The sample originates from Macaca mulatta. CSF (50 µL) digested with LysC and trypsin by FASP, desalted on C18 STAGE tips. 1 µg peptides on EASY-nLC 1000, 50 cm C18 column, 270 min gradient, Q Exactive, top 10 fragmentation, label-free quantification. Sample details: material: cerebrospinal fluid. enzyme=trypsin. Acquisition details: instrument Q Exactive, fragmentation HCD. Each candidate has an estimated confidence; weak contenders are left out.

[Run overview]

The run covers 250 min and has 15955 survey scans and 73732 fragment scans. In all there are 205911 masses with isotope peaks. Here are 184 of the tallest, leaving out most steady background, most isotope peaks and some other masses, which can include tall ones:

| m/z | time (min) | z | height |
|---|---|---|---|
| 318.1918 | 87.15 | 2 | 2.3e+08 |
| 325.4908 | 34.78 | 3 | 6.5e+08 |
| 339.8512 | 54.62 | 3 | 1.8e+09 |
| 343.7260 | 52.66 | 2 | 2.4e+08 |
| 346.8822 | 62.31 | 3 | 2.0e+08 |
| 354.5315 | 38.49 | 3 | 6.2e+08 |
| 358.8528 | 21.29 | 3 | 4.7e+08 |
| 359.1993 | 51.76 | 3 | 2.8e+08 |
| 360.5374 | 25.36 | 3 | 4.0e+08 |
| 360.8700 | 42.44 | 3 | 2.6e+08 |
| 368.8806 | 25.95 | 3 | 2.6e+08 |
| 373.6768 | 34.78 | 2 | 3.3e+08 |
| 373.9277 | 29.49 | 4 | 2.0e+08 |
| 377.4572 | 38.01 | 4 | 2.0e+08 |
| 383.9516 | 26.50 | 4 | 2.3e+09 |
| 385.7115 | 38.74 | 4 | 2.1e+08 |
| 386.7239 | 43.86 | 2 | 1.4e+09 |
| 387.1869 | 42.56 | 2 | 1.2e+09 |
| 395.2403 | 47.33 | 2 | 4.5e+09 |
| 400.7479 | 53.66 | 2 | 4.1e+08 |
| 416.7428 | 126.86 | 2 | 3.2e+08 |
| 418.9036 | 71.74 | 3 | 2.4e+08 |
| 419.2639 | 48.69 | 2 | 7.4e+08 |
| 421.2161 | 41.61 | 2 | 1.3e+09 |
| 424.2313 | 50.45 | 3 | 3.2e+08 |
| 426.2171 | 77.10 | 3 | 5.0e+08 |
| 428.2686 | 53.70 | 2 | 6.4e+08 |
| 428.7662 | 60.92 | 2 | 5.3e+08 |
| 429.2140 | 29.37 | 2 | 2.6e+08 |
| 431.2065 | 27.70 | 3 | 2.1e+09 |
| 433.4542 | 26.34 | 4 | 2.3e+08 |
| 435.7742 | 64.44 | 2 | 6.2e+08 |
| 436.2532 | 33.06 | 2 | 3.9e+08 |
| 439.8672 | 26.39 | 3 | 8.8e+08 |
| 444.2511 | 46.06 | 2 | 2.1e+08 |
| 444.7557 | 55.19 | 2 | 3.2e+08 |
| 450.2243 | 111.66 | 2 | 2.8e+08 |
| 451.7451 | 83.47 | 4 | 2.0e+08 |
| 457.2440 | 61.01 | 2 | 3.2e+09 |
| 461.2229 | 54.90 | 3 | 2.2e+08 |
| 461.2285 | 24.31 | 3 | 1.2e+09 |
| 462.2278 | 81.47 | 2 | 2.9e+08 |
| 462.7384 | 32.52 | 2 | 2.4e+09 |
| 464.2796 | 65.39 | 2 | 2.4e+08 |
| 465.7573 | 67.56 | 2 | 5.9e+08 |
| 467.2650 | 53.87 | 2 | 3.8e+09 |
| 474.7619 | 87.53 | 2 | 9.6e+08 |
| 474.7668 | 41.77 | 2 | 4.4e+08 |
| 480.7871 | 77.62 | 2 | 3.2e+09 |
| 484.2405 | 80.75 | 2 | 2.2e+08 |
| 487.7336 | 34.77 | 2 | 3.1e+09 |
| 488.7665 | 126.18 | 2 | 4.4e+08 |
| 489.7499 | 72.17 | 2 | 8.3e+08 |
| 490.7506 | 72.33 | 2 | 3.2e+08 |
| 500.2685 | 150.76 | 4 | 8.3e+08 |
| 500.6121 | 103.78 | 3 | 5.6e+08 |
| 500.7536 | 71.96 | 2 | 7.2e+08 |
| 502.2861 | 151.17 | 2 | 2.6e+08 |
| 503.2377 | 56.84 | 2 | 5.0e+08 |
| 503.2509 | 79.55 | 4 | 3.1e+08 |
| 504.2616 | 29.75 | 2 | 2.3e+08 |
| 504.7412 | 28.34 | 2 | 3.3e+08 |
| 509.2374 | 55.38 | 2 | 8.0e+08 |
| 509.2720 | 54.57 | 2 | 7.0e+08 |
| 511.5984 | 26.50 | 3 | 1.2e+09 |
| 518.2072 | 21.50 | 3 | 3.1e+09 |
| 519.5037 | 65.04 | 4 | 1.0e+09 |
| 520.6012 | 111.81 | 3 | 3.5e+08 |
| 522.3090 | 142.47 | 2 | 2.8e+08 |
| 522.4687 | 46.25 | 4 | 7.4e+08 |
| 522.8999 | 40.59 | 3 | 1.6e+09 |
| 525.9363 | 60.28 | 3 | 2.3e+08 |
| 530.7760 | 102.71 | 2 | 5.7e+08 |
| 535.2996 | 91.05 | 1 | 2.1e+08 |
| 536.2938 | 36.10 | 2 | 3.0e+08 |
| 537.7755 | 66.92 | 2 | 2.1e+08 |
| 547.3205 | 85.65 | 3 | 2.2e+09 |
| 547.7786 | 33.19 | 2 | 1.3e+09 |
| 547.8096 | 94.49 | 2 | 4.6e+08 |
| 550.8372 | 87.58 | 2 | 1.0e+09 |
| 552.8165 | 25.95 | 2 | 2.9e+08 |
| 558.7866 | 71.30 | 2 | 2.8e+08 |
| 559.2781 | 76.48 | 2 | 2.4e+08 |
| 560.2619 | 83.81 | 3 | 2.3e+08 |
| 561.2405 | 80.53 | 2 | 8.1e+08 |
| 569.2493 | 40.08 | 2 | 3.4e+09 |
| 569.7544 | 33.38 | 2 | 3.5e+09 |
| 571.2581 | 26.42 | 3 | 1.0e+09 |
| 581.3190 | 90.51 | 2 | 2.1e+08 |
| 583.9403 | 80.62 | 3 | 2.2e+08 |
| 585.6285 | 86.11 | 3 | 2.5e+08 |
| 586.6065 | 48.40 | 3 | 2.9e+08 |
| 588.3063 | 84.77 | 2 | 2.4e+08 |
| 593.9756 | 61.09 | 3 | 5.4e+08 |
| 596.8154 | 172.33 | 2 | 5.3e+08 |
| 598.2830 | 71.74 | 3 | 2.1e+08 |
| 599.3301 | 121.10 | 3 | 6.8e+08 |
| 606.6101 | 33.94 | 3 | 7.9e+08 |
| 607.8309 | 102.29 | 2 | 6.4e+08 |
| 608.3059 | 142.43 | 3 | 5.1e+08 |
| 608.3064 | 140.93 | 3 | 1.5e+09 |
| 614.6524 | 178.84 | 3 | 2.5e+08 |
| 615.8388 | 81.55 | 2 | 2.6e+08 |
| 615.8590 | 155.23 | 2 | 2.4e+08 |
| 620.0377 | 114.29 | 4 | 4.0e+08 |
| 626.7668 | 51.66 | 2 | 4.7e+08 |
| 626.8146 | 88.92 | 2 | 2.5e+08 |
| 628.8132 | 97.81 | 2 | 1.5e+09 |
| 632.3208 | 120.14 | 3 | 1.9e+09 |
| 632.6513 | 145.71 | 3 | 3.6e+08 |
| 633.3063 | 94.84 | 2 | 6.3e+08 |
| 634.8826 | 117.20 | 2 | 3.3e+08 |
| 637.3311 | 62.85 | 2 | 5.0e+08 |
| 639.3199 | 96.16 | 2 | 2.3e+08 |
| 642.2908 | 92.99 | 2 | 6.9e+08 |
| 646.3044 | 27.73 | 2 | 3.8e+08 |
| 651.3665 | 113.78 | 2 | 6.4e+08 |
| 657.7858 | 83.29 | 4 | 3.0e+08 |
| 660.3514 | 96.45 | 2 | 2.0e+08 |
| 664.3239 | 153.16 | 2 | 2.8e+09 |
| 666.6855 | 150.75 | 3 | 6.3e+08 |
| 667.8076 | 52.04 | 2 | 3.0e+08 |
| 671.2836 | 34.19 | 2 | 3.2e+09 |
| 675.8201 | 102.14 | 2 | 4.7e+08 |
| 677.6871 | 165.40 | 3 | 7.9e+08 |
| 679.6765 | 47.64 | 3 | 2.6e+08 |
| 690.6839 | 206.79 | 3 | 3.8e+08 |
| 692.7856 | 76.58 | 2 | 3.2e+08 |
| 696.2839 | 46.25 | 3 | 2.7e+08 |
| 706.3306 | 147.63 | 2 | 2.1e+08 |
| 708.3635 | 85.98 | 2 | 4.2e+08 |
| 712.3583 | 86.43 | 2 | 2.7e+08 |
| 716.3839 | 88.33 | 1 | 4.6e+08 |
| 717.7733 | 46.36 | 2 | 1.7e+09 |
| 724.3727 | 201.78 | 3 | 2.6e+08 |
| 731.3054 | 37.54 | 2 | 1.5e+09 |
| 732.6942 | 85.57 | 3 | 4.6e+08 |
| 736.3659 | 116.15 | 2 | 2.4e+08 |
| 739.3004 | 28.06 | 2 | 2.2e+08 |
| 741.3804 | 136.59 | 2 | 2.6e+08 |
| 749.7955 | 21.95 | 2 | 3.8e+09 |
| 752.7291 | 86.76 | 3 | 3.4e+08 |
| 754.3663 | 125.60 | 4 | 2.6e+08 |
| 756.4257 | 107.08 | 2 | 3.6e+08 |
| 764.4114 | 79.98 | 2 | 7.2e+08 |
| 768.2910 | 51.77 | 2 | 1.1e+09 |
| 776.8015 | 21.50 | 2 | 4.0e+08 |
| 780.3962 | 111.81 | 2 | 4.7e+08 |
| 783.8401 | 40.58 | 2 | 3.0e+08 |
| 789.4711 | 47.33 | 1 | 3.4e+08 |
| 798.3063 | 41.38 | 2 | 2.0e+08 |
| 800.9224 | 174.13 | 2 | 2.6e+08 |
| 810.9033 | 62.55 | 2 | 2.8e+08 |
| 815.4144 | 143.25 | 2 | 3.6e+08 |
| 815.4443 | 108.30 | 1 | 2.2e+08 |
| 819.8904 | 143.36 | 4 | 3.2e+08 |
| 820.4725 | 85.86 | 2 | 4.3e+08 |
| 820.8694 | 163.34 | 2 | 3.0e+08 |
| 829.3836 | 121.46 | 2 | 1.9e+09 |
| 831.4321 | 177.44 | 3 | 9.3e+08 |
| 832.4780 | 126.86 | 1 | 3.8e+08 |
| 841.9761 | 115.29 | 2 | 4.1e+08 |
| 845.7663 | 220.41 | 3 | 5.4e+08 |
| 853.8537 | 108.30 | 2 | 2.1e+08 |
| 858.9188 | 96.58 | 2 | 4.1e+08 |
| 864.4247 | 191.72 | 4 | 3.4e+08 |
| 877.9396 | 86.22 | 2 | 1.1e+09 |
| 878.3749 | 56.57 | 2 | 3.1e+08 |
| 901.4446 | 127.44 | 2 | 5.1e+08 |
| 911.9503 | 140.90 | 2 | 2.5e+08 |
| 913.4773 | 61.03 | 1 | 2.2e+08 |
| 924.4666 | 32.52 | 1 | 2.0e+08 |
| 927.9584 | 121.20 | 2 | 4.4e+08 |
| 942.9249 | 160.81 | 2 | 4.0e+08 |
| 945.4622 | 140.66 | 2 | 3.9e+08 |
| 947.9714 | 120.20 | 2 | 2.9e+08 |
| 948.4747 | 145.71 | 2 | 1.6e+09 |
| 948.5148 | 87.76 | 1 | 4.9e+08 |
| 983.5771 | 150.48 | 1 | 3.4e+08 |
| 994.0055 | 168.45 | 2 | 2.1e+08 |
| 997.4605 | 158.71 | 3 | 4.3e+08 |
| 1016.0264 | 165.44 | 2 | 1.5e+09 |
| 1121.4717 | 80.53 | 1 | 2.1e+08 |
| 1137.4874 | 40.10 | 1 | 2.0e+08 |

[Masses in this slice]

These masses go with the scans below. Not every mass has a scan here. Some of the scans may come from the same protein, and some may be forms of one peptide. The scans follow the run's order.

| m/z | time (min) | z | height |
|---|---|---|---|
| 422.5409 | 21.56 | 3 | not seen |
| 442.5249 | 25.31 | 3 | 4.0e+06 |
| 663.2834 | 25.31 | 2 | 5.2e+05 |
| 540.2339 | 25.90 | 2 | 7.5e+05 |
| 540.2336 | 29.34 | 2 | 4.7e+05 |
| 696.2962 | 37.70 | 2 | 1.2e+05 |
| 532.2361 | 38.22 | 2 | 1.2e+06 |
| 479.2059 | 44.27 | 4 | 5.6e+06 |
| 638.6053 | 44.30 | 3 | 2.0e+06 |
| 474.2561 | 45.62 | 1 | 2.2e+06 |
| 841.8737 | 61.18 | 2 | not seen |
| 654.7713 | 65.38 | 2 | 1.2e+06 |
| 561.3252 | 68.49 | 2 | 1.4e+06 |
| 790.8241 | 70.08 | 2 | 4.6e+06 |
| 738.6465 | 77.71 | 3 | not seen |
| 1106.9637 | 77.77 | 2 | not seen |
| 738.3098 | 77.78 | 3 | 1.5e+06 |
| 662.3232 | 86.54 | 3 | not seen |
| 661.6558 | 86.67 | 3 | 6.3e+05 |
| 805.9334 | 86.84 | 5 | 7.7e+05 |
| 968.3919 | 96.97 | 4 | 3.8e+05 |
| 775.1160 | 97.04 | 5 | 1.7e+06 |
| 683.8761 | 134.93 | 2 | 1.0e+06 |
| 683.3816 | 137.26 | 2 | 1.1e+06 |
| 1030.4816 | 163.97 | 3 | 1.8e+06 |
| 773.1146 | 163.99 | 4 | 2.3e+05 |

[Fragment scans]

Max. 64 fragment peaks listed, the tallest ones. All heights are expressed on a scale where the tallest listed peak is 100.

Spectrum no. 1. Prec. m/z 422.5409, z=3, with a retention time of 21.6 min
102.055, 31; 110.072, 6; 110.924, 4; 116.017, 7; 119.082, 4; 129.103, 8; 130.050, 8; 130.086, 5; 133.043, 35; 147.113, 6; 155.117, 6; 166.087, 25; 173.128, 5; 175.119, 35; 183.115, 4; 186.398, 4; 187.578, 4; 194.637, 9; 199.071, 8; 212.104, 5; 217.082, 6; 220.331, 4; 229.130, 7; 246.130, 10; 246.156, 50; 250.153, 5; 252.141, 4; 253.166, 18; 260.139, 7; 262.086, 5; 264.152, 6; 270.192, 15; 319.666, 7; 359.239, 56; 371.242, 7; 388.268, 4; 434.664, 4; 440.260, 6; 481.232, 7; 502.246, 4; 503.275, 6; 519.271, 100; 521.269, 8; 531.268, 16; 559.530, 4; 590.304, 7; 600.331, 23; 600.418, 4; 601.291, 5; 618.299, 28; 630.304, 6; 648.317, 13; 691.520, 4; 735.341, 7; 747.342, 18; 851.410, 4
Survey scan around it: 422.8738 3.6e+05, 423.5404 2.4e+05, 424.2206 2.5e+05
Call: LRTC[Carbamidomethyl]SEC[Carbamidomethyl]LAR
ID confidence: confident
Peak labels: y(4) at 519.271, y(3) at 359.239, y(2) at 246.156, y(1) at 175.119, C(cam) immonium at 133.043, E immonium at 102.055, b(5) at 618.299, b(6) at 747.342, b(2)-NH3 at 253.166, b(4) at 531.268, b(2) at 270.192, y(5) at 648.317, int(SE-H2O) at 199.071, b(3) at 371.242, a(5) at 590.304, y(4) 2+ at 260.139, y(6) at 735.341, y(2)-NH3 at 229.130, y(5)-H2O at 630.304, int(SE) at 217.082, a(4) at 503.275, int(TC[Carbamidomethyl]) at 262.086, y(4)-NH3 at 502.246

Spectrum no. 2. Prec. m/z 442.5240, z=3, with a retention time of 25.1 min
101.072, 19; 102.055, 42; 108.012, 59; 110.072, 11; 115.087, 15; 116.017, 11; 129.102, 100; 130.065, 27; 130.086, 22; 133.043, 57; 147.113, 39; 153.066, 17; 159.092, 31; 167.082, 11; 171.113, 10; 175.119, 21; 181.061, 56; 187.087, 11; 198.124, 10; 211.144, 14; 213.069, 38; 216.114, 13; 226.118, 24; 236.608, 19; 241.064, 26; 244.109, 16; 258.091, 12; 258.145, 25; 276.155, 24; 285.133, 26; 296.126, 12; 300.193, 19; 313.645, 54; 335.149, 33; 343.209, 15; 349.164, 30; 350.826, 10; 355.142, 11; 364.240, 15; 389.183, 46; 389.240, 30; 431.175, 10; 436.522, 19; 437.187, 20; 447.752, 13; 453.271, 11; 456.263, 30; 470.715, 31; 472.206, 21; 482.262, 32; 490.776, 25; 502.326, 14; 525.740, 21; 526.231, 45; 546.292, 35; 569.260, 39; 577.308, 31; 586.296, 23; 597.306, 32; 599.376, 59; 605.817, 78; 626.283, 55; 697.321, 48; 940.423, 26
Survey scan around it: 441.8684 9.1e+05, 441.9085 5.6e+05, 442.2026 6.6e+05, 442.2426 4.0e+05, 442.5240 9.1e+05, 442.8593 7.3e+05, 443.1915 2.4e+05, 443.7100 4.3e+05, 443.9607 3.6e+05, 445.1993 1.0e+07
Call: C[Carbamidomethyl]PQGWAGPHC[Carbamidomethyl]R
ID confidence: confident
Peak labels: a(1) at 133.043, y(5) at 626.283, y(5) 2+ at 313.645, y(6) at 697.321, y(10) 3+ at 389.183, y(9)-NH3 2+ at 526.231, y(4) at 569.260, y(2) at 335.149, W immonium at 159.092, y(8) 2+ at 470.715, y(6) 2+ at 349.164, y(4) 2+ at 285.133, y(8) at 940.423, int(AGP) at 226.118, y(3) at 472.206, y(1) at 175.119, Q immonium at 101.072, y(3) 2+ at 236.608, parent-H2O 3+ at 436.522, b(2) at 258.091, H immonium at 110.072

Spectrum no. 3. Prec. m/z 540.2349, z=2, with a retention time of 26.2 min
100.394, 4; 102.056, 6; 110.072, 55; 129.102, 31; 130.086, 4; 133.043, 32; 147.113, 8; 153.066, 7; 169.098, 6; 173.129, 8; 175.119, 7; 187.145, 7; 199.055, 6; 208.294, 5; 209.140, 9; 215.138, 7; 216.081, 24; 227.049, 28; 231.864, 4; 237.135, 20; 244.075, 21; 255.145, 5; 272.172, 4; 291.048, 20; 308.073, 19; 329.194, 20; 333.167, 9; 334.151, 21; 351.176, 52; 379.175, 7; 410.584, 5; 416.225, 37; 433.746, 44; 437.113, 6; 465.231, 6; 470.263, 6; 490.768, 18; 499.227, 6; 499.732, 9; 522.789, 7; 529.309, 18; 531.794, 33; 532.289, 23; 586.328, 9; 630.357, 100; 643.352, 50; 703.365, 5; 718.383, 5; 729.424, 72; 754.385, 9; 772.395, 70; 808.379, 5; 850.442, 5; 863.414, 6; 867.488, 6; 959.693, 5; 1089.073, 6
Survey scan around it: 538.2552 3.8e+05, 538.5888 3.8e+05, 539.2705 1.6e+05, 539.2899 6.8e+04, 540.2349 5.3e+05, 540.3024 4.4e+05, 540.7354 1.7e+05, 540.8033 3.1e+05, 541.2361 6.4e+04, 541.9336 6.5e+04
Call: C[Carbamidomethyl]M[Oxidation]EGGLSGPR
ID confidence: confident
Peak labels: y(8) at 772.395, y(7) at 643.352, y(4) at 416.225, a(1) at 133.043, b(2)-CH4SO at 244.075, y(3) at 329.194, b(2) at 308.073, y(5) at 529.309, y(6) at 586.328, y(8)-H2O at 754.385, y(1) at 175.119, b(3) at 437.113, E immonium at 102.056, y(2)-NH3 at 255.145, y(2) at 272.172

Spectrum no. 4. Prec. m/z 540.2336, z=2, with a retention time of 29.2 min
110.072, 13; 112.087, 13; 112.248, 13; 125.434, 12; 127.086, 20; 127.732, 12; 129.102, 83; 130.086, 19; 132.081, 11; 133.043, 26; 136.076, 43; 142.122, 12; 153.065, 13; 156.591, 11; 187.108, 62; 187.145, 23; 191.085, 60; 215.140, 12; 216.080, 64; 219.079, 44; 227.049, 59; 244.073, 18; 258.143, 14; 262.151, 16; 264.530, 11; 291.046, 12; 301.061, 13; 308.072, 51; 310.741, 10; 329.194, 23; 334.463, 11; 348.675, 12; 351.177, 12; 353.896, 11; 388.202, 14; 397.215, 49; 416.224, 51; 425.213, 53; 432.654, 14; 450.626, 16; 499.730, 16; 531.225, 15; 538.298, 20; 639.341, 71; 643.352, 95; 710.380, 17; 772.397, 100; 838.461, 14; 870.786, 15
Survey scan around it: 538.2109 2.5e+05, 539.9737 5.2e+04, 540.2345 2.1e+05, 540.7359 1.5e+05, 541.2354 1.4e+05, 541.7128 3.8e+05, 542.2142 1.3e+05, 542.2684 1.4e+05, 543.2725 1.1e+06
Same precursor as scan 3, but 3 min later. Recurring here: that scan's b(2), y(3), y(4), y(7) and y(8).
Call: C[Carbamidomethyl]M[Oxidation]EGGLSGPR
ID confidence: probable
Peak labels: y(8) at 772.397, y(7) at 643.352, y(4) at 416.224, b(2) at 308.072, a(1) at 133.043, y(3) at 329.194, b(2)-CH4SO at 244.073, parent-H2O 2+ at 531.225, int(GLS) at 258.143, R-NH3 immonium at 112.087

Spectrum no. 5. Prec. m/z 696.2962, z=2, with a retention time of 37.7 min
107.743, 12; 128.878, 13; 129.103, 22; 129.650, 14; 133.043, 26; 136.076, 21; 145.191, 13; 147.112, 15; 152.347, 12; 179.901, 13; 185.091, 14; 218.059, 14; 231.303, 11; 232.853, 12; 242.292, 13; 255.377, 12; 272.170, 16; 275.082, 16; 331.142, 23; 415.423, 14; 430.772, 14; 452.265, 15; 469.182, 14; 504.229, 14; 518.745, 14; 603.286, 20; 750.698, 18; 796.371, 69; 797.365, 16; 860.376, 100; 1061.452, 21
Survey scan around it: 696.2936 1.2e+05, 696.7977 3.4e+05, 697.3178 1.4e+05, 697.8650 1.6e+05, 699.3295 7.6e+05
Call: LGC[Carbamidomethyl]GGSPC[Carbamidomethyl]SPM[Oxidation]PR
ID confidence: probable
Peak labels: y(7) at 860.376, y(7)-CH4SO at 796.371, C(cam) immonium at 133.043, b(3) at 331.142, y(10) at 1061.452, y(5) at 603.286, y(2) at 272.170, int(GC[Carbamidomethyl]G) at 275.082

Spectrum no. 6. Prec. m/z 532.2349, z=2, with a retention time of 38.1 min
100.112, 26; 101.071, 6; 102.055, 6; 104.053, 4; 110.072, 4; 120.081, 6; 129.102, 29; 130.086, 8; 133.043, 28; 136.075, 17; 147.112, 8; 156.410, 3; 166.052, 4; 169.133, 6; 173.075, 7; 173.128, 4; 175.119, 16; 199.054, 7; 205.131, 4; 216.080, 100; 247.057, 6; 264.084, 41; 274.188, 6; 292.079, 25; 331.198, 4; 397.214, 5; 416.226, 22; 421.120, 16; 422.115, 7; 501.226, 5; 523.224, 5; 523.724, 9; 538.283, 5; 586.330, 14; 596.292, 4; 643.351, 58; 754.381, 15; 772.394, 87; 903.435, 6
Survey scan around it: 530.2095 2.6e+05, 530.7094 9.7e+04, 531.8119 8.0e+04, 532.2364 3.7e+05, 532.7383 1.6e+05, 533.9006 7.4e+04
Against scan 4, this peptide measures about 16.00 Da lighter. Shared peaks include scan 4's y(4), y(7) and y(8). Shifted by that mass: that scan's b(2) to 292.079.
Call: C[Carbamidomethyl]MEGGLSGPR
ID confidence: confident
Peak labels: y(8) at 772.394, y(7) at 643.351, a(2) at 264.084, a(1) at 133.043, b(2) at 292.079, y(4) at 416.226, b(3) at 421.120, y(1) at 175.119, y(8)-H2O at 754.381, y(6) at 586.330, parent-NH3 2+ at 523.724, y(9) at 903.435, E immonium at 102.055, M immonium at 104.053

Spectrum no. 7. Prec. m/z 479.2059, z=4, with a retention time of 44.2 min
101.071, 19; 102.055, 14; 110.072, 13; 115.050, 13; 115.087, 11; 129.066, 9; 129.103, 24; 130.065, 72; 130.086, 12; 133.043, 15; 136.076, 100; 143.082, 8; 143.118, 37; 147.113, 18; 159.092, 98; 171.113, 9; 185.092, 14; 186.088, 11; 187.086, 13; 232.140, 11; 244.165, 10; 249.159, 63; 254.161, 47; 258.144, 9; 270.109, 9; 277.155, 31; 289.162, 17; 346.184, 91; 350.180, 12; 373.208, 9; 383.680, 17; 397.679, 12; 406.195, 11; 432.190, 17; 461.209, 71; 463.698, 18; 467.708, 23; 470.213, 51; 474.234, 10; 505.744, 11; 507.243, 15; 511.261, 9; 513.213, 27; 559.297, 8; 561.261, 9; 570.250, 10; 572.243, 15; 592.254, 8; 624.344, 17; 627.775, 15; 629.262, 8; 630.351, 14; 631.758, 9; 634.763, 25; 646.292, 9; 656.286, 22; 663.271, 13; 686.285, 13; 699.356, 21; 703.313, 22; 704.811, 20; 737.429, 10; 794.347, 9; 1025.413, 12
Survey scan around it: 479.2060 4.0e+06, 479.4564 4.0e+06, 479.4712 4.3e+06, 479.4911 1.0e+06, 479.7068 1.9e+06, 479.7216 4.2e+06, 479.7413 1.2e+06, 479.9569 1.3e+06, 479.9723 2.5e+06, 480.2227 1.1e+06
Call: RPHC[Carbamidomethyl]GWC[Carbamidomethyl]AWGGQDGGGR
ID confidence: confident
Peak labels: W immonium at 159.092, y(4) at 346.184, y(5) at 461.209, b(2) at 254.161, b(8) 2+ at 513.213, b(10) 2+ at 634.763, y(8) at 703.313, Q immonium at 101.071, y(3) at 289.162, y(6)-NH3 at 572.243, C(cam) immonium at 133.043, b(11) 2+ at 663.271, y(8)-NH3 at 686.285, H immonium at 110.072, b(6) 2+ at 397.679, b(8) at 1025.413, y(2) at 232.140, y(7) at 646.292, b(6) at 794.347, b(3)-H2O at 373.208, y(7)-NH3 at 629.262

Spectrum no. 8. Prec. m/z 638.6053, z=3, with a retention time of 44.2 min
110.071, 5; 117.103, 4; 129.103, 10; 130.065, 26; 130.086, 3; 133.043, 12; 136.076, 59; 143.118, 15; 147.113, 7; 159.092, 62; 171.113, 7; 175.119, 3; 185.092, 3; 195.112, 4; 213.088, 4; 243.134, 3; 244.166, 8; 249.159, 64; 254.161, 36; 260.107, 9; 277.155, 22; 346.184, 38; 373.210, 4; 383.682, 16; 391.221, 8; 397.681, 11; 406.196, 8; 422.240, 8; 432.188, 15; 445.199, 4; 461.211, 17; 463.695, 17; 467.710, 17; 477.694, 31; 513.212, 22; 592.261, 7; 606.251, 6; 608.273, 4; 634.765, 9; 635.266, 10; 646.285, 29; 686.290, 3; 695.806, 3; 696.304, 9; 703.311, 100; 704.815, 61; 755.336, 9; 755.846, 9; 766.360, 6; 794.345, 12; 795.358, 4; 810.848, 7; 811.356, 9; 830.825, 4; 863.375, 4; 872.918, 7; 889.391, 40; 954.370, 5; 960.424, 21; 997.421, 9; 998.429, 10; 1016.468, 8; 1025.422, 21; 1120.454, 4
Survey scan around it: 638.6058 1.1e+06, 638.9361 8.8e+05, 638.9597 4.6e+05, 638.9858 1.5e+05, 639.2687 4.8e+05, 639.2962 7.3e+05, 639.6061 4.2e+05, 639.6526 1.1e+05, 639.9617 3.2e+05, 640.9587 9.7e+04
Same neutral mass as scan 7, at another charge and at about the same time. The peaks in common include scan 7's b(6) 2+, b(8), b(8) 2+, b(10) 2+, y(4), y(5), y(7) and y(8).
Call: RPHC[Carbamidomethyl]GWC[Carbamidomethyl]AWGGQDGGGR
ID confidence: confident
Peak labels: y(8) at 703.311, W immonium at 159.092, y(9) at 889.391, y(4) at 346.184, b(2) at 254.161, b(7) 2+ at 477.694, y(7) at 646.285, b(8) 2+ at 513.212, b(8) at 1025.422, y(10) at 960.424, y(5) at 461.211, C(cam) immonium at 133.043, b(6) at 794.345, b(6) 2+ at 397.681, a(8) isotope at 998.429, b(10) 2+ isotope at 635.266, b(10) 2+ at 634.765, a(8) at 997.421, b(3) at 391.221, a(6) at 766.360, b(9) 2+ at 606.251, H immonium at 110.071, b(7) at 954.370, y(9) 2+ at 445.199, y(11) at 1120.454, b(3)-H2O at 373.210, b(5) at 608.273, y(15) 2+ at 830.825, y(8)-NH3 at 686.290, y(1) at 175.119

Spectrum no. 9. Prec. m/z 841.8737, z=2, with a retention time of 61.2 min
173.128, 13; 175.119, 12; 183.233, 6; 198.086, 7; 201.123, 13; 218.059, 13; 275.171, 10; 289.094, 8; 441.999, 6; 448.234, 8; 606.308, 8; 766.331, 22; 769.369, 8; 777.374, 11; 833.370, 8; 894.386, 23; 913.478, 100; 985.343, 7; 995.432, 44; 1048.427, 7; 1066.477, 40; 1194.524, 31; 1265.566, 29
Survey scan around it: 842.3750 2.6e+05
Call: SLGC[Carbamidomethyl]AQATQC[Carbamidomethyl]ASC[Carbamidomethyl]LR
ID confidence: confident
Peak labels: y(8) at 995.432, y(9) at 1066.477, y(10) at 1194.524, y(11) at 1265.566, y(7) at 894.386, y(6) at 766.331, b(2) at 201.123, int(GC[Carbamidomethyl]) at 218.059, a(2) at 173.128, y(1) at 175.119, y(3) at 448.234, y(5) at 606.308, int(QC[Carbamidomethyl]) at 289.094, parent-NH3 2+ at 833.370

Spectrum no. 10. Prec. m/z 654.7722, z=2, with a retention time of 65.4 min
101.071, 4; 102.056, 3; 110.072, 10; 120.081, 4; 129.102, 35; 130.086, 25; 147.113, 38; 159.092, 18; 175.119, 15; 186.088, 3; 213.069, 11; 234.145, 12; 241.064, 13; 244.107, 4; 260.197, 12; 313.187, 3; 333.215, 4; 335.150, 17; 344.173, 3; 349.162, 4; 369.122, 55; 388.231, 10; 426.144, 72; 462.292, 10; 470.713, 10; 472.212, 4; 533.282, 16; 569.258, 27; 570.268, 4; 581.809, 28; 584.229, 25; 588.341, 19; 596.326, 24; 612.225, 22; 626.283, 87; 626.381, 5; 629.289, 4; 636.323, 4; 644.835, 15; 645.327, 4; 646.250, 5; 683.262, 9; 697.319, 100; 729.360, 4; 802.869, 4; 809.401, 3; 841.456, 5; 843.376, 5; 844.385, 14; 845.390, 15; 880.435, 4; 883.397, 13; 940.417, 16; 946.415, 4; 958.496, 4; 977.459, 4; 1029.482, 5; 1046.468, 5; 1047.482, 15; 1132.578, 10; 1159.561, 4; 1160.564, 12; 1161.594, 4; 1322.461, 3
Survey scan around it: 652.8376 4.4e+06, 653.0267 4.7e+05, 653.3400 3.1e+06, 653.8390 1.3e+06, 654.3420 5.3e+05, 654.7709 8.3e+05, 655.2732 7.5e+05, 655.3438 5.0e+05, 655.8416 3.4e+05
Relative to scan 2, the neutral mass is about 17.02 Da lighter. Recurring here: scan 2's y(2), y(3), y(4), y(5), y(6), y(6) 2+, y(8) and y(8) 2+. Shifted by that mass: scan 2's b(2) to 241.064.
Call: C[Pyro-carbamidomethyl]PQGWAGPHC[Carbamidomethyl]R
ID confidence: likely
Peak labels: y(6) at 697.319, y(5) at 626.283, b(4) at 426.144, b(3) at 369.122, y(4) at 569.258, a(5) at 584.229, b(5) at 612.225, W immonium at 159.092, y(2) at 335.150, y(8) at 940.417, y(1) at 175.119, y(7) at 883.397, b(2) at 241.064, a(2) at 213.069, y(8) 2+ at 470.713, H immonium at 110.072, b(6) at 683.262, parent-NH3 2+ at 646.250, Q immonium at 101.071, y(3) at 472.212, int(GW) at 244.107, y(6) 2+ at 349.162, int(QG) at 186.088

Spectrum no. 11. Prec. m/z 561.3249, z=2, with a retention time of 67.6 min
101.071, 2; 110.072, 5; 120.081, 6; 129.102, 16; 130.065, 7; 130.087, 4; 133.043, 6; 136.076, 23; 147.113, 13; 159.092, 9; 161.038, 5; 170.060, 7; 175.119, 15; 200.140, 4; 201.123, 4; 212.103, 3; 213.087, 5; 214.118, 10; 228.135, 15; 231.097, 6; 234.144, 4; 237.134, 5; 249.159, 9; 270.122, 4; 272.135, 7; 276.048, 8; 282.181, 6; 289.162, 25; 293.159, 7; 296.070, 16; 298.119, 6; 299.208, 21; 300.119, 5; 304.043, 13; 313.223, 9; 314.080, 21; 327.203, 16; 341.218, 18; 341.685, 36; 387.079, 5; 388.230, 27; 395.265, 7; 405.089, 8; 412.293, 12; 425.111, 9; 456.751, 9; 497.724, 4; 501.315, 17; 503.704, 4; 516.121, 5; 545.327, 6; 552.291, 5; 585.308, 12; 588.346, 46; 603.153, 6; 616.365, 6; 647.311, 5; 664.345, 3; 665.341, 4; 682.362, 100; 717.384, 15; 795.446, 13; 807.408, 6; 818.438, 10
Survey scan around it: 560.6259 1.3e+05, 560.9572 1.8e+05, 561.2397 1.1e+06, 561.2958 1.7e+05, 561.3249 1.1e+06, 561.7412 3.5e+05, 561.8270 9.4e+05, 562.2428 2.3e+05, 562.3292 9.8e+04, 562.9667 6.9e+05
Call: VGGLLPPGGGAAR
ID confidence: probable
Peak labels: y(8) at 682.362, y(8) 2+ at 341.685, a(4) at 299.208, int(GGLL) at 341.218, b(4) at 327.203, a(2) at 129.102, int(GGL) at 228.135, y(1) at 175.119, y(9) at 795.446, y(7) at 585.308, b(3) at 214.118, y(7) 2+ at 293.159, y(8)-NH3 at 665.341, int(PGG) at 212.103

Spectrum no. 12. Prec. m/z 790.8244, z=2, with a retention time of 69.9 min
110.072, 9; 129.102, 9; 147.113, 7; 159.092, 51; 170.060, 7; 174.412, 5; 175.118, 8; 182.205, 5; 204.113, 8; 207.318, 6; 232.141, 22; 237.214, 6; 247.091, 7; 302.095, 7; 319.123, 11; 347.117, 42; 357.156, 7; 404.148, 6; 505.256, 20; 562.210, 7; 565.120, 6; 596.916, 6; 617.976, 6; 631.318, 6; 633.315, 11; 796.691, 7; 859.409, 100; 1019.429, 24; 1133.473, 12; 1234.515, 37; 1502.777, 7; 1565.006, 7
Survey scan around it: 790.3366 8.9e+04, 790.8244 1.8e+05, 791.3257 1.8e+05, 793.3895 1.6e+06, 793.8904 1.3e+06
Call: WC[Carbamidomethyl]TNC[Carbamidomethyl]PEGAC[Carbamidomethyl]IGR
ID confidence: confident
Peak labels: y(8) at 859.409, W immonium at 159.092, b(2) at 347.117, y(11) at 1234.515, y(9) at 1019.429, y(2) at 232.141, y(4) at 505.256, y(10) at 1133.473, y(6) at 633.315, a(2) at 319.123, y(1) at 175.118, b(4) at 562.210

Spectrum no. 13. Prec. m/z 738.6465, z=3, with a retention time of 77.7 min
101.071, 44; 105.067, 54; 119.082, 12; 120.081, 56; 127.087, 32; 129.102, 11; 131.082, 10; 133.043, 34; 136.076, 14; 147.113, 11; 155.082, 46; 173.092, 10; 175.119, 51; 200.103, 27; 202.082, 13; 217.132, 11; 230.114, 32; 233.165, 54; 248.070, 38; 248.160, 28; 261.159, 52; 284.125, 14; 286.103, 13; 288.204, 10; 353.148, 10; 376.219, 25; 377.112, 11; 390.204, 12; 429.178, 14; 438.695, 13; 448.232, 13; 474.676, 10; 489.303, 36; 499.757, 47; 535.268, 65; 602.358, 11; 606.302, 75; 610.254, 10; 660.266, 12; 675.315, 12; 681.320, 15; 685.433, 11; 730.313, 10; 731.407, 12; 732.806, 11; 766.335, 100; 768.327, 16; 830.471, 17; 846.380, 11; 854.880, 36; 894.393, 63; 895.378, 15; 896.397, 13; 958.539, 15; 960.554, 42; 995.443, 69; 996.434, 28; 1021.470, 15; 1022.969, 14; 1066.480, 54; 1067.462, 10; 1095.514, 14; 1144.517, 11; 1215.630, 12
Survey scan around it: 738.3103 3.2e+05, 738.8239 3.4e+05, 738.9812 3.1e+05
Call: GPESC[Carbamidomethyl]SLGC[Carbamidomethyl]AQATQC[Carbamidomethyl]ASC[Carbamidomethyl]LR at M+1
ID confidence: confident
Peak labels: y(6) at 766.335, y(5) at 606.302, y(8) at 995.443, y(4) at 535.268, y(7) at 894.393, y(9) at 1066.480, y(1) at 175.119, b(2) at 155.082, Q immonium at 101.071, C(cam) immonium at 133.043, a(2) at 127.087, b(3) at 284.125, y(3) at 448.232, y(7)-H2O 2+ at 438.695, int(ESC[Carbamidomethyl]) at 377.112, y(13)-H2O 2+ at 732.806, y(2) at 288.204, b(4)-H2O at 353.148

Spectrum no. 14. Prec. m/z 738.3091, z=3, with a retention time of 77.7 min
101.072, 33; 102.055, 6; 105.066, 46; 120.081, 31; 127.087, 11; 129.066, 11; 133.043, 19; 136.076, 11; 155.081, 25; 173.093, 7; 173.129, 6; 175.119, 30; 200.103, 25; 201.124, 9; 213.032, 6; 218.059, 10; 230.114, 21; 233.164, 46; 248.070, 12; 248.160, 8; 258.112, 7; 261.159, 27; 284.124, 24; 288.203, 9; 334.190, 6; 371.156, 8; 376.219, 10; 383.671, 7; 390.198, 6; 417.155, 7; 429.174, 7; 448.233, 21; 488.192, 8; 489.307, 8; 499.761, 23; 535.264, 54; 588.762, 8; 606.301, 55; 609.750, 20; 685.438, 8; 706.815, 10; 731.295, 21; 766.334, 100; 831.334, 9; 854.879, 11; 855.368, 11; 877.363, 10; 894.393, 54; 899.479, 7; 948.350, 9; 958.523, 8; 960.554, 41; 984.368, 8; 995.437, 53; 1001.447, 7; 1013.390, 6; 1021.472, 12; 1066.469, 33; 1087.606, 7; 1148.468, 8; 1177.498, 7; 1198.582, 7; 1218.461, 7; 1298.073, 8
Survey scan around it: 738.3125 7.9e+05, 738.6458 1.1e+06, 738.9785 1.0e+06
Compared with scan 9, the neutral mass is about 530.17 Da heavier. Shared peaks include that scan's y(1), y(3), y(5), y(6), y(7), y(8) and y(9). Moved by the same mass: that scan's b(2) to 731.295 (b(7) here).
Call: GPESC[Carbamidomethyl]SLGC[Carbamidomethyl]AQATQC[Carbamidomethyl]ASC[Carbamidomethyl]LR
ID confidence: confident
Peak labels: y(6) at 766.334, y(5) at 606.301, y(4) at 535.264, y(7) at 894.393, y(8) at 995.437, y(9) at 1066.469, Q immonium at 101.072, y(1) at 175.119, int(AQ) at 200.103, b(2) at 155.081, b(3) at 284.124, int(TQ) at 230.114, y(3) at 448.233, b(7) at 731.295, C(cam) immonium at 133.043, int(SC[Carbamidomethyl]) at 248.070, a(2) at 127.087, int(GC[Carbamidomethyl]) at 218.059, y(7)-NH3 at 877.363, b(9) at 948.350, int(SL) at 201.124, y(2) at 288.203, y(10)-H2O 2+ at 588.762, b(4) at 371.156, int(AT) at 173.093, y(10)-NH3 at 1177.498, y(6) 2+ at 383.671, int(GC[Carbamidomethyl]AQ) at 417.155, int(SL-CO) at 173.129, E immonium at 102.055

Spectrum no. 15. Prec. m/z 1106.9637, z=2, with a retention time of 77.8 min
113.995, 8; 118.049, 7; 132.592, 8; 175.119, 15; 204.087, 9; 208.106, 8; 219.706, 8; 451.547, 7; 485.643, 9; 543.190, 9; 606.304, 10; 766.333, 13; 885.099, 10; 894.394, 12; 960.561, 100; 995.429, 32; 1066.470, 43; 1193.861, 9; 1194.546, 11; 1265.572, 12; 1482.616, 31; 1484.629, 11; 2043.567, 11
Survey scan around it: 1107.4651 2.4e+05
The same neutral mass as scan 14, at another charge and at about the same time. The peaks in common include that scan's y(1), y(5), y(6), y(7), y(8) and y(9).
Call: GPESC[Carbamidomethyl]SLGC[Carbamidomethyl]AQATQC[Carbamidomethyl]ASC[Carbamidomethyl]LR
ID confidence: probable
Peak labels: y(9) at 1066.470, y(8) at 995.429, y(13) at 1482.616, y(1) at 175.119, y(6) at 766.333, y(7) at 894.394, y(11) at 1265.572, y(10) at 1194.546, y(5) at 606.304

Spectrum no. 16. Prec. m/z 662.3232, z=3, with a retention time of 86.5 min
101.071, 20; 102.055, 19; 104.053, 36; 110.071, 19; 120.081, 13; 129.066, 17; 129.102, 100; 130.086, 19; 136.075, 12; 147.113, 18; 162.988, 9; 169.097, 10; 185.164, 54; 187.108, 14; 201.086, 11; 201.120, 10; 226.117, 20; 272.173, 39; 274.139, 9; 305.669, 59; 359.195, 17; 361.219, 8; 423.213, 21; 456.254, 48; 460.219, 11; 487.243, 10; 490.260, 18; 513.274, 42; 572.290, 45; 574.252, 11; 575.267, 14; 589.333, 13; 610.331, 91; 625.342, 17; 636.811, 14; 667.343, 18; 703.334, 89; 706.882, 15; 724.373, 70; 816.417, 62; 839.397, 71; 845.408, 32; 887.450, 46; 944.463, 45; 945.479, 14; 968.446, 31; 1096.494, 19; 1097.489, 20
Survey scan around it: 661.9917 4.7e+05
Call: RWTQMLAGAEDGGPGPSPR at M+2
ID confidence: confident
Peak labels: y(6) at 610.331, b(5) at 703.334, y(9) at 839.397, y(8) at 724.373, b(6) at 816.417, y(6) 2+ at 305.669, y(4) at 456.254, b(7) at 887.450, b(8) at 944.463, b(4) at 572.290, y(5) at 513.274, y(2) at 272.173, M immonium at 104.053, y(10) at 968.446, y(12) isotope at 1097.489, Q immonium at 101.071, E immonium at 102.055, y(12) at 1096.494, y(7) at 667.343, int(AG) at 129.066, y(13)-H2O 2+ at 575.267, int(AE) at 201.086

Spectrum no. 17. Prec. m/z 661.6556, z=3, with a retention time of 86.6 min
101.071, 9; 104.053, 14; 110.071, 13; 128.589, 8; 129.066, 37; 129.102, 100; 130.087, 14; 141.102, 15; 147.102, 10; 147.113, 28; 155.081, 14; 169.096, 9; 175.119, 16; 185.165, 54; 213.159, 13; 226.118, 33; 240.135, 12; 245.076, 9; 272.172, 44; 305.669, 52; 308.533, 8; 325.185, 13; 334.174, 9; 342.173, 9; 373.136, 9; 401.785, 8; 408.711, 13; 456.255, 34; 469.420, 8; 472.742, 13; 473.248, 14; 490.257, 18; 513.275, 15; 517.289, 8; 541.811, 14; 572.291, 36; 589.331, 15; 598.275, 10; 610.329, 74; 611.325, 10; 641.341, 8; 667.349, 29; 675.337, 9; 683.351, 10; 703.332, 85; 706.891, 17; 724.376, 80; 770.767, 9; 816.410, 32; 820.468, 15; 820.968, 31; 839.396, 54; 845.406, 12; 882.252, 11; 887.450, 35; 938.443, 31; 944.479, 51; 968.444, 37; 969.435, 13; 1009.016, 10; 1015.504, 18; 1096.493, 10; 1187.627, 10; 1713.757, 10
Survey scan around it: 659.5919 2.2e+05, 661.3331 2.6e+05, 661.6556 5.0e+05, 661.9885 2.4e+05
Call: RWTQMLAGAEDGGPGPSPR
ID confidence: confident
Peak labels: b(5) at 703.332, y(8) at 724.376, y(6) at 610.329, y(9) at 839.396, y(6) 2+ at 305.669, b(8) at 944.479, y(2) at 272.172, int(AG) at 129.066, y(10) at 968.444, b(4) at 572.291, b(7) at 887.450, y(4) at 456.255, b(6) at 816.410, y(7) at 667.349, b(9) at 1015.504, y(1) at 175.119, y(5) at 513.275, int(GP) at 155.081, b(8) 2+ isotope at 473.248, M immonium at 104.053, b(8) 2+ at 472.742, b(6) 2+ at 408.711, y(12) at 1096.493, a(5) at 675.337, int(ED) at 245.076, y(3)-NH3 at 342.173, int(GAED) at 373.136, Q immonium at 101.071, y(7) 2+ at 334.174

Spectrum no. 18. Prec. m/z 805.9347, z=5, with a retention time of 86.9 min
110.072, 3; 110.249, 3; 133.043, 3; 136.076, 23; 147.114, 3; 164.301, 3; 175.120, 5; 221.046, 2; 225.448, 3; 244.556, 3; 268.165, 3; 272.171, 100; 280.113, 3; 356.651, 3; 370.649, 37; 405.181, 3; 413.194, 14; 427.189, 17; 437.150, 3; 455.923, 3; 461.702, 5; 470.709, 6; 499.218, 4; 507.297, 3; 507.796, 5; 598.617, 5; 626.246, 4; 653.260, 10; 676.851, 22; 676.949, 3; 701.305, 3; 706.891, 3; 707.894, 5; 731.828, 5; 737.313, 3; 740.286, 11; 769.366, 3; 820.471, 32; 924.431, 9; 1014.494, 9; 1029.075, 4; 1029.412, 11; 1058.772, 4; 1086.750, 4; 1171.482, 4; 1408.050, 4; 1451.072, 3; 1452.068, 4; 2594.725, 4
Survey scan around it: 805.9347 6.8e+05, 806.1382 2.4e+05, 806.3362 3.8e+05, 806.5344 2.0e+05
Call: RGHC[Carbamidomethyl]DNLSGLC[Carbamidomethyl]FC[Carbamidomethyl]QDHTEGAHC[Carbamidomethyl]QLC[Carbamidomethyl]SPGYYGDPR at M+1
ID confidence: probable
Peak labels: y(2) at 272.171, b(6) 2+ at 370.649, Y immonium at 136.076, b(7) 2+ at 427.189, y(26) 3+ isotope at 1029.412, b(6) at 740.286, b(16) 3+ at 653.260, y(8) at 924.431, b(8) 2+ at 470.709, y(1) at 175.120, b(8)-H2O 2+ at 461.702, y(26) 3+ at 1029.075, b(9) 2+ at 499.218, y(10) at 1171.482, b(5) at 626.246, C(cam) immonium at 133.043, y(7)-H2O 2+ at 405.181, H immonium at 110.072

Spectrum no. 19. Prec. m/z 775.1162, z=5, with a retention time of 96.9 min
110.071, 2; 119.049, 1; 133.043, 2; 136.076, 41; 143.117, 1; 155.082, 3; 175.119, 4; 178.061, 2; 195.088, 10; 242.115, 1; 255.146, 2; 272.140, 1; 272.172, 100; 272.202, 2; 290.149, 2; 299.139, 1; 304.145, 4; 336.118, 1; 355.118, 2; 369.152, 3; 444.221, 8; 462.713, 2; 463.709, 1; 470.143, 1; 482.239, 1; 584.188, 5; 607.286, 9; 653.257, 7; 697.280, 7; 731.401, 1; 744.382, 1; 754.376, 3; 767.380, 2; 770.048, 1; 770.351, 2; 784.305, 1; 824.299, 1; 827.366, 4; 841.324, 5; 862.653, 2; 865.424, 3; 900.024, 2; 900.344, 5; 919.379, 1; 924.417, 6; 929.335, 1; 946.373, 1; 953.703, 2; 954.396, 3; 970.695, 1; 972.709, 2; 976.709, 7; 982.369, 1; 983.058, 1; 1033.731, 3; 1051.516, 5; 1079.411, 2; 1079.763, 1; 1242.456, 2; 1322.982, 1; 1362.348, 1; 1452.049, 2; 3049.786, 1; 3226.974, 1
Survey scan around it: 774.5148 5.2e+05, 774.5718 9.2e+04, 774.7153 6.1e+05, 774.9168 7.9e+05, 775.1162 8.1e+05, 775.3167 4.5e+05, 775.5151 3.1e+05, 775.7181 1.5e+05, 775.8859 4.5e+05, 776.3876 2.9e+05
Call: GHC[Carbamidomethyl]DNLSGLC[Carbamidomethyl]FC[Carbamidomethyl]QDHTEGAHC[Carbamidomethyl]QLC[Carbamidomethyl]SPGYYGDPR at M+3
ID confidence: confident
Peak labels: y(2) at 272.172, Y immonium at 136.076, b(2) at 195.088, y(5) at 607.286, y(4) at 444.221, int(PGYYGD) at 653.257, b(6) at 697.280, y(8) at 924.417, b(8) at 841.324, b(5) at 584.188, y(1) at 175.119, y(7) at 827.366, y(5) 2+ at 304.145, int(PG) at 155.082, b(27) 3+ at 1033.731, b(9) at 954.396, H immonium at 110.071, b(3) 2+ at 178.061, C(cam) immonium at 133.043, b(3) at 355.118, b(23) 3+ at 900.024, y(8) 2+ at 462.713, y(6) at 770.351, y(2)-NH3 at 255.146, b(4) at 470.143, b(25) 3+ at 982.369, y(16) 2+ at 919.379, int(YGD) at 336.118, b(7) at 784.305, int(SPG) at 242.115, b(8)-NH3 at 824.299

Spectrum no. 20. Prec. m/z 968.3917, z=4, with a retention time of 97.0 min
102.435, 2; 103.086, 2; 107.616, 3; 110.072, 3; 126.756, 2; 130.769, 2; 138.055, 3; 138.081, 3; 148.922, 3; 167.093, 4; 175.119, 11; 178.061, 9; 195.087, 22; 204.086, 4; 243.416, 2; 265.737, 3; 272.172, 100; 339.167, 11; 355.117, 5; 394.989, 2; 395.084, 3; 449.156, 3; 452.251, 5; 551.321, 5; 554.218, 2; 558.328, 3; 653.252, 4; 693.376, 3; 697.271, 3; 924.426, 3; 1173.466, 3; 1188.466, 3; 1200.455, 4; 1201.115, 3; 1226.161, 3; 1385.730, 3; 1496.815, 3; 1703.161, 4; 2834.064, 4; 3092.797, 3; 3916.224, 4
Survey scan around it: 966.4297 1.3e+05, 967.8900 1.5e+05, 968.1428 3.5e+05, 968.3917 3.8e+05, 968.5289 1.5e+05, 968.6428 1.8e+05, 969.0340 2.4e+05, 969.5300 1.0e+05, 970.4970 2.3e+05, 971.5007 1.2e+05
Call: GHC[Carbamidomethyl]DNLSGLC[Carbamidomethyl]FC[Carbamidomethyl]QDHTEGAHC[Carbamidomethyl]QLC[Carbamidomethyl]SPGYYGDPR at M+2
ID confidence: possible
Peak labels: y(2) at 272.172, b(2) at 195.087, y(1) at 175.119, b(3) 2+ at 178.061, b(3) at 355.117, a(2) at 167.093, int(PGYYGD) at 653.252, y(8) at 924.426, b(6) at 697.271, H immonium at 110.072

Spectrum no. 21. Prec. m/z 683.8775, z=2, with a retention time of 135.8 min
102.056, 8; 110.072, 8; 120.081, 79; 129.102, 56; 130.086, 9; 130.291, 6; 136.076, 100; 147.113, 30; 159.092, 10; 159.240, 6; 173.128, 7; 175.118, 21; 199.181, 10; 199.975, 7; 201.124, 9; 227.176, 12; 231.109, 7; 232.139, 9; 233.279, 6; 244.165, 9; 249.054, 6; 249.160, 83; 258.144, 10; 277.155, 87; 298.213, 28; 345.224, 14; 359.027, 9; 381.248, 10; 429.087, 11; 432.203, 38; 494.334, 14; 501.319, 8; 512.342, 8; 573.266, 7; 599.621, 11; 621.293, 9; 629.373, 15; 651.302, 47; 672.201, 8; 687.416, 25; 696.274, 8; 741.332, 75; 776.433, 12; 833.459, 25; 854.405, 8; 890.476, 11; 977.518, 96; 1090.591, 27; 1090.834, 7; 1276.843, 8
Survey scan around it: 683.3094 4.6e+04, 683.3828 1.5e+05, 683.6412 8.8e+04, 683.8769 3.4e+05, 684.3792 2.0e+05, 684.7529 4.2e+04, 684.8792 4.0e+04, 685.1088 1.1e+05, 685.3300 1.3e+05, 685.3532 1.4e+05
Call: LYISGGFGGVALGR
ID confidence: confident
Peak labels: Y immonium at 136.076, y(11) at 977.518, b(2) at 277.155, a(2) at 249.160, F immonium at 120.081, y(12) at 1090.591, y(9) at 833.459, y(1) at 175.118, y(7) at 629.373, y(3) at 345.224, y(8) at 776.433, y(10) at 890.476, int(ISG) at 258.144, int(IS) at 201.124, y(2) at 232.139, int(IS-CO) at 173.128

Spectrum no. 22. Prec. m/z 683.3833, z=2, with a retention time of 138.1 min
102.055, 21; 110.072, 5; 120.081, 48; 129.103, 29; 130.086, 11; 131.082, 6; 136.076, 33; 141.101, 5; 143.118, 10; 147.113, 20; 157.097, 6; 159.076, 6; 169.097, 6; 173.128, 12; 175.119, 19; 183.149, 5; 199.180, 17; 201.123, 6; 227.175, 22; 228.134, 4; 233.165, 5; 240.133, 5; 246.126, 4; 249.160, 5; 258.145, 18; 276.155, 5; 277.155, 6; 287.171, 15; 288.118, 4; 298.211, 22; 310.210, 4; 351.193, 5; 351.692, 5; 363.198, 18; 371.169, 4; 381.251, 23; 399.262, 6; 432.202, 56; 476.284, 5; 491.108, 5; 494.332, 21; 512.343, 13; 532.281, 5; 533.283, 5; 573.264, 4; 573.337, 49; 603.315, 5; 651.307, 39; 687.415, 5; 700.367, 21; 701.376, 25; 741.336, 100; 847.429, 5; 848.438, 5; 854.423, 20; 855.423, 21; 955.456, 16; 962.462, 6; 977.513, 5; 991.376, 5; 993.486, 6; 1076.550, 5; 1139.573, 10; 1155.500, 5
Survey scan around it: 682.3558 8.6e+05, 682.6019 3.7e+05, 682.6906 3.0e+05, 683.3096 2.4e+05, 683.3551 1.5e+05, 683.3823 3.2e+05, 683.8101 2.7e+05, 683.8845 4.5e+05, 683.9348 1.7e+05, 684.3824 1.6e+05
Call: LLALTLPPDPC[Carbamidomethyl]R
ID confidence: confident
Peak labels: y(6) at 741.336, y(3) at 432.202, b(2) at 227.175, b(3) at 298.211, y(7) isotope at 855.423, b(5)-H2O at 494.332, y(7) at 854.423, y(1) at 175.119, a(2) at 199.180, y(8) at 955.456, b(5) at 512.343, y(10) at 1139.573, int(LALT) at 399.262, y(6) 2+ at 371.169

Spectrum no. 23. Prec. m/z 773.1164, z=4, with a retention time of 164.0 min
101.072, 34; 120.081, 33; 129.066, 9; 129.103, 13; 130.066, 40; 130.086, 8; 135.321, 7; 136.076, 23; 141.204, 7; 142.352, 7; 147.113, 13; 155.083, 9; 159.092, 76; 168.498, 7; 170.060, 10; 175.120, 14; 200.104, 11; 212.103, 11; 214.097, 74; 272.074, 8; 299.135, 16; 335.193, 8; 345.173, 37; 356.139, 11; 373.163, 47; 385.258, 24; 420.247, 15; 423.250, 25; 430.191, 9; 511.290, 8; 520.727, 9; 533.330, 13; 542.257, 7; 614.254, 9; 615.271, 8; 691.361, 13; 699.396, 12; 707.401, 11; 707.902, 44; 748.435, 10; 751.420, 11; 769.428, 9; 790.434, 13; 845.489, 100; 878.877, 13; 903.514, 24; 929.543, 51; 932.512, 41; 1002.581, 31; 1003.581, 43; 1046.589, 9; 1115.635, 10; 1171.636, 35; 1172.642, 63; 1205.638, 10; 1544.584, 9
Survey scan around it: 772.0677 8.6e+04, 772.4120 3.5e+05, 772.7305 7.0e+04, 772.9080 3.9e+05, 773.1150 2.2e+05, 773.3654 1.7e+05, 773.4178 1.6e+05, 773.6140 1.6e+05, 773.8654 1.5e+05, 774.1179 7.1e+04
Call: GADGGWQHC[Carbamidomethyl]VWSSSLQQC[Carbamidomethyl]LSPSYLPLR
ID confidence: probable
Peak labels: y(7) at 845.489, W immonium at 159.092, y(8) at 932.512, a(2) at 101.072, y(7) 2+ at 423.250, y(3) at 385.258, Y immonium at 136.076, y(1) at 175.120, b(16) 2+ at 878.877, y(10) at 1205.638, y(6) at 748.435, b(2) at 129.066
Further peaks fit a co-eluting peptide: WWGGQPLWITATK [z=2] - y(1) at 147.113, b(2) at 373.163, y(4) at 420.247, b(3) at 430.191, y(5) at 533.330, b(5) at 615.271, y(8) at 929.543

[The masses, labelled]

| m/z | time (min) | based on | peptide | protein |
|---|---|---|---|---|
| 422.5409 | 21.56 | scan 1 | LRTC[Carbamidomethyl]SEC[Carbamidomethyl]LAR | MEGF8 |
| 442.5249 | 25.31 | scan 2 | C[Carbamidomethyl]PQGWAGPHC[Carbamidomethyl]R | MEGF8 |
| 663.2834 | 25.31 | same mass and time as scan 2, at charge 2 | C[Carbamidomethyl]PQGWAGPHC[Carbamidomethyl]R | MEGF8 |
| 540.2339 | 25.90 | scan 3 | C[Carbamidomethyl]M[Oxidation]EGGLSGPR | MEGF8 |
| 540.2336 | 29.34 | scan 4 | C[Carbamidomethyl]M[Oxidation]EGGLSGPR | MEGF8 |
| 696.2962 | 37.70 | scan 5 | LGC[Carbamidomethyl]GGSPC[Carbamidomethyl]SPM[Oxidation]PR | MEGF8 |
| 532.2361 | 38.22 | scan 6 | C[Carbamidomethyl]MEGGLSGPR | MEGF8 |
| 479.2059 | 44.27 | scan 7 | RPHC[Carbamidomethyl]GWC[Carbamidomethyl]AWGGQDGGGR | MEGF8 |
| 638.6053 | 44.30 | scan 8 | RPHC[Carbamidomethyl]GWC[Carbamidomethyl]AWGGQDGGGR | MEGF8 |
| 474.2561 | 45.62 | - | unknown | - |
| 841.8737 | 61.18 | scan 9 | SLGC[Carbamidomethyl]AQATQC[Carbamidomethyl]ASC[Carbamidomethyl]LR | MEGF8 |
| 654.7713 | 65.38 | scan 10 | C[Pyro-carbamidomethyl]PQGWAGPHC[Carbamidomethyl]R (uncertain) | MEGF8, if the peptide is right |
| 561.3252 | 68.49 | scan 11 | VGGLLPPGGGAAR | MEGF8 |
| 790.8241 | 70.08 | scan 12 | WC[Carbamidomethyl]TNC[Carbamidomethyl]PEGAC[Carbamidomethyl]IGR | MEGF8 |
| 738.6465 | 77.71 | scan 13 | GPESC[Carbamidomethyl]SLGC[Carbamidomethyl]AQATQC[Carbamidomethyl]ASC[Carbamidomethyl]LR at M+1 | MEGF8 |
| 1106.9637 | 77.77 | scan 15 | GPESC[Carbamidomethyl]SLGC[Carbamidomethyl]AQATQC[Carbamidomethyl]ASC[Carbamidomethyl]LR | MEGF8 |
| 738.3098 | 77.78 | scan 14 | GPESC[Carbamidomethyl]SLGC[Carbamidomethyl]AQATQC[Carbamidomethyl]ASC[Carbamidomethyl]LR | MEGF8 |
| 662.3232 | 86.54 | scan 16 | RWTQMLAGAEDGGPGPSPR at M+2 | MEGF8 |
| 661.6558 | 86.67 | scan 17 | RWTQMLAGAEDGGPGPSPR | MEGF8 |
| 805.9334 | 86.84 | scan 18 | RGHC[Carbamidomethyl]DNLSGLC[Carbamidomethyl]FC[Carbamidomethyl]QDHTEGAHC[Carbamidomethyl]QLC[Carbamidomethyl]SPGYYGDPR at M+1 | MEGF8 |
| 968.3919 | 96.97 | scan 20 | GHC[Carbamidomethyl]DNLSGLC[Carbamidomethyl]FC[Carbamidomethyl]QDHTEGAHC[Carbamidomethyl]QLC[Carbamidomethyl]SPGYYGDPR at M+2 (uncertain) | MEGF8, if the peptide is right |
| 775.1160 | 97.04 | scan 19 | GHC[Carbamidomethyl]DNLSGLC[Carbamidomethyl]FC[Carbamidomethyl]QDHTEGAHC[Carbamidomethyl]QLC[Carbamidomethyl]SPGYYGDPR at M+3 | MEGF8 |
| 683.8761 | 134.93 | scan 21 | LYISGGFGGVALGR | MEGF8 |
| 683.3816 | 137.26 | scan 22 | LLALTLPPDPC[Carbamidomethyl]R | MEGF8 |
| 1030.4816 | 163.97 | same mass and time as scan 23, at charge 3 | GADGGWQHC[Carbamidomethyl]VWSSSLQQC[Carbamidomethyl]LSPSYLPLR | MEGF8 |
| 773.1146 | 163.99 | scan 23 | GADGGWQHC[Carbamidomethyl]VWSSSLQQC[Carbamidomethyl]LSPSYLPLR | MEGF8 |

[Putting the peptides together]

- Scans 1, 2, 3, 4, 5, 6, 7, 8, 9, 11, 12, 13, 14, 15, 16, 17, 18, 19, 21, 22 and 23: 15 peptides of Multiple epidermal growth factor-like domains protein 8 (MEGF8, A0A1D5Q5S1). These scans cover residues 1221-1254, 1282-1294, 1435-1445, 1548-1566, 1797-1822, 1852-1864, 1872-1881, 1900-1912, 2019-2045 and 2057-2103 of its 2789 residues. Scans 10 and 20 may belong here too.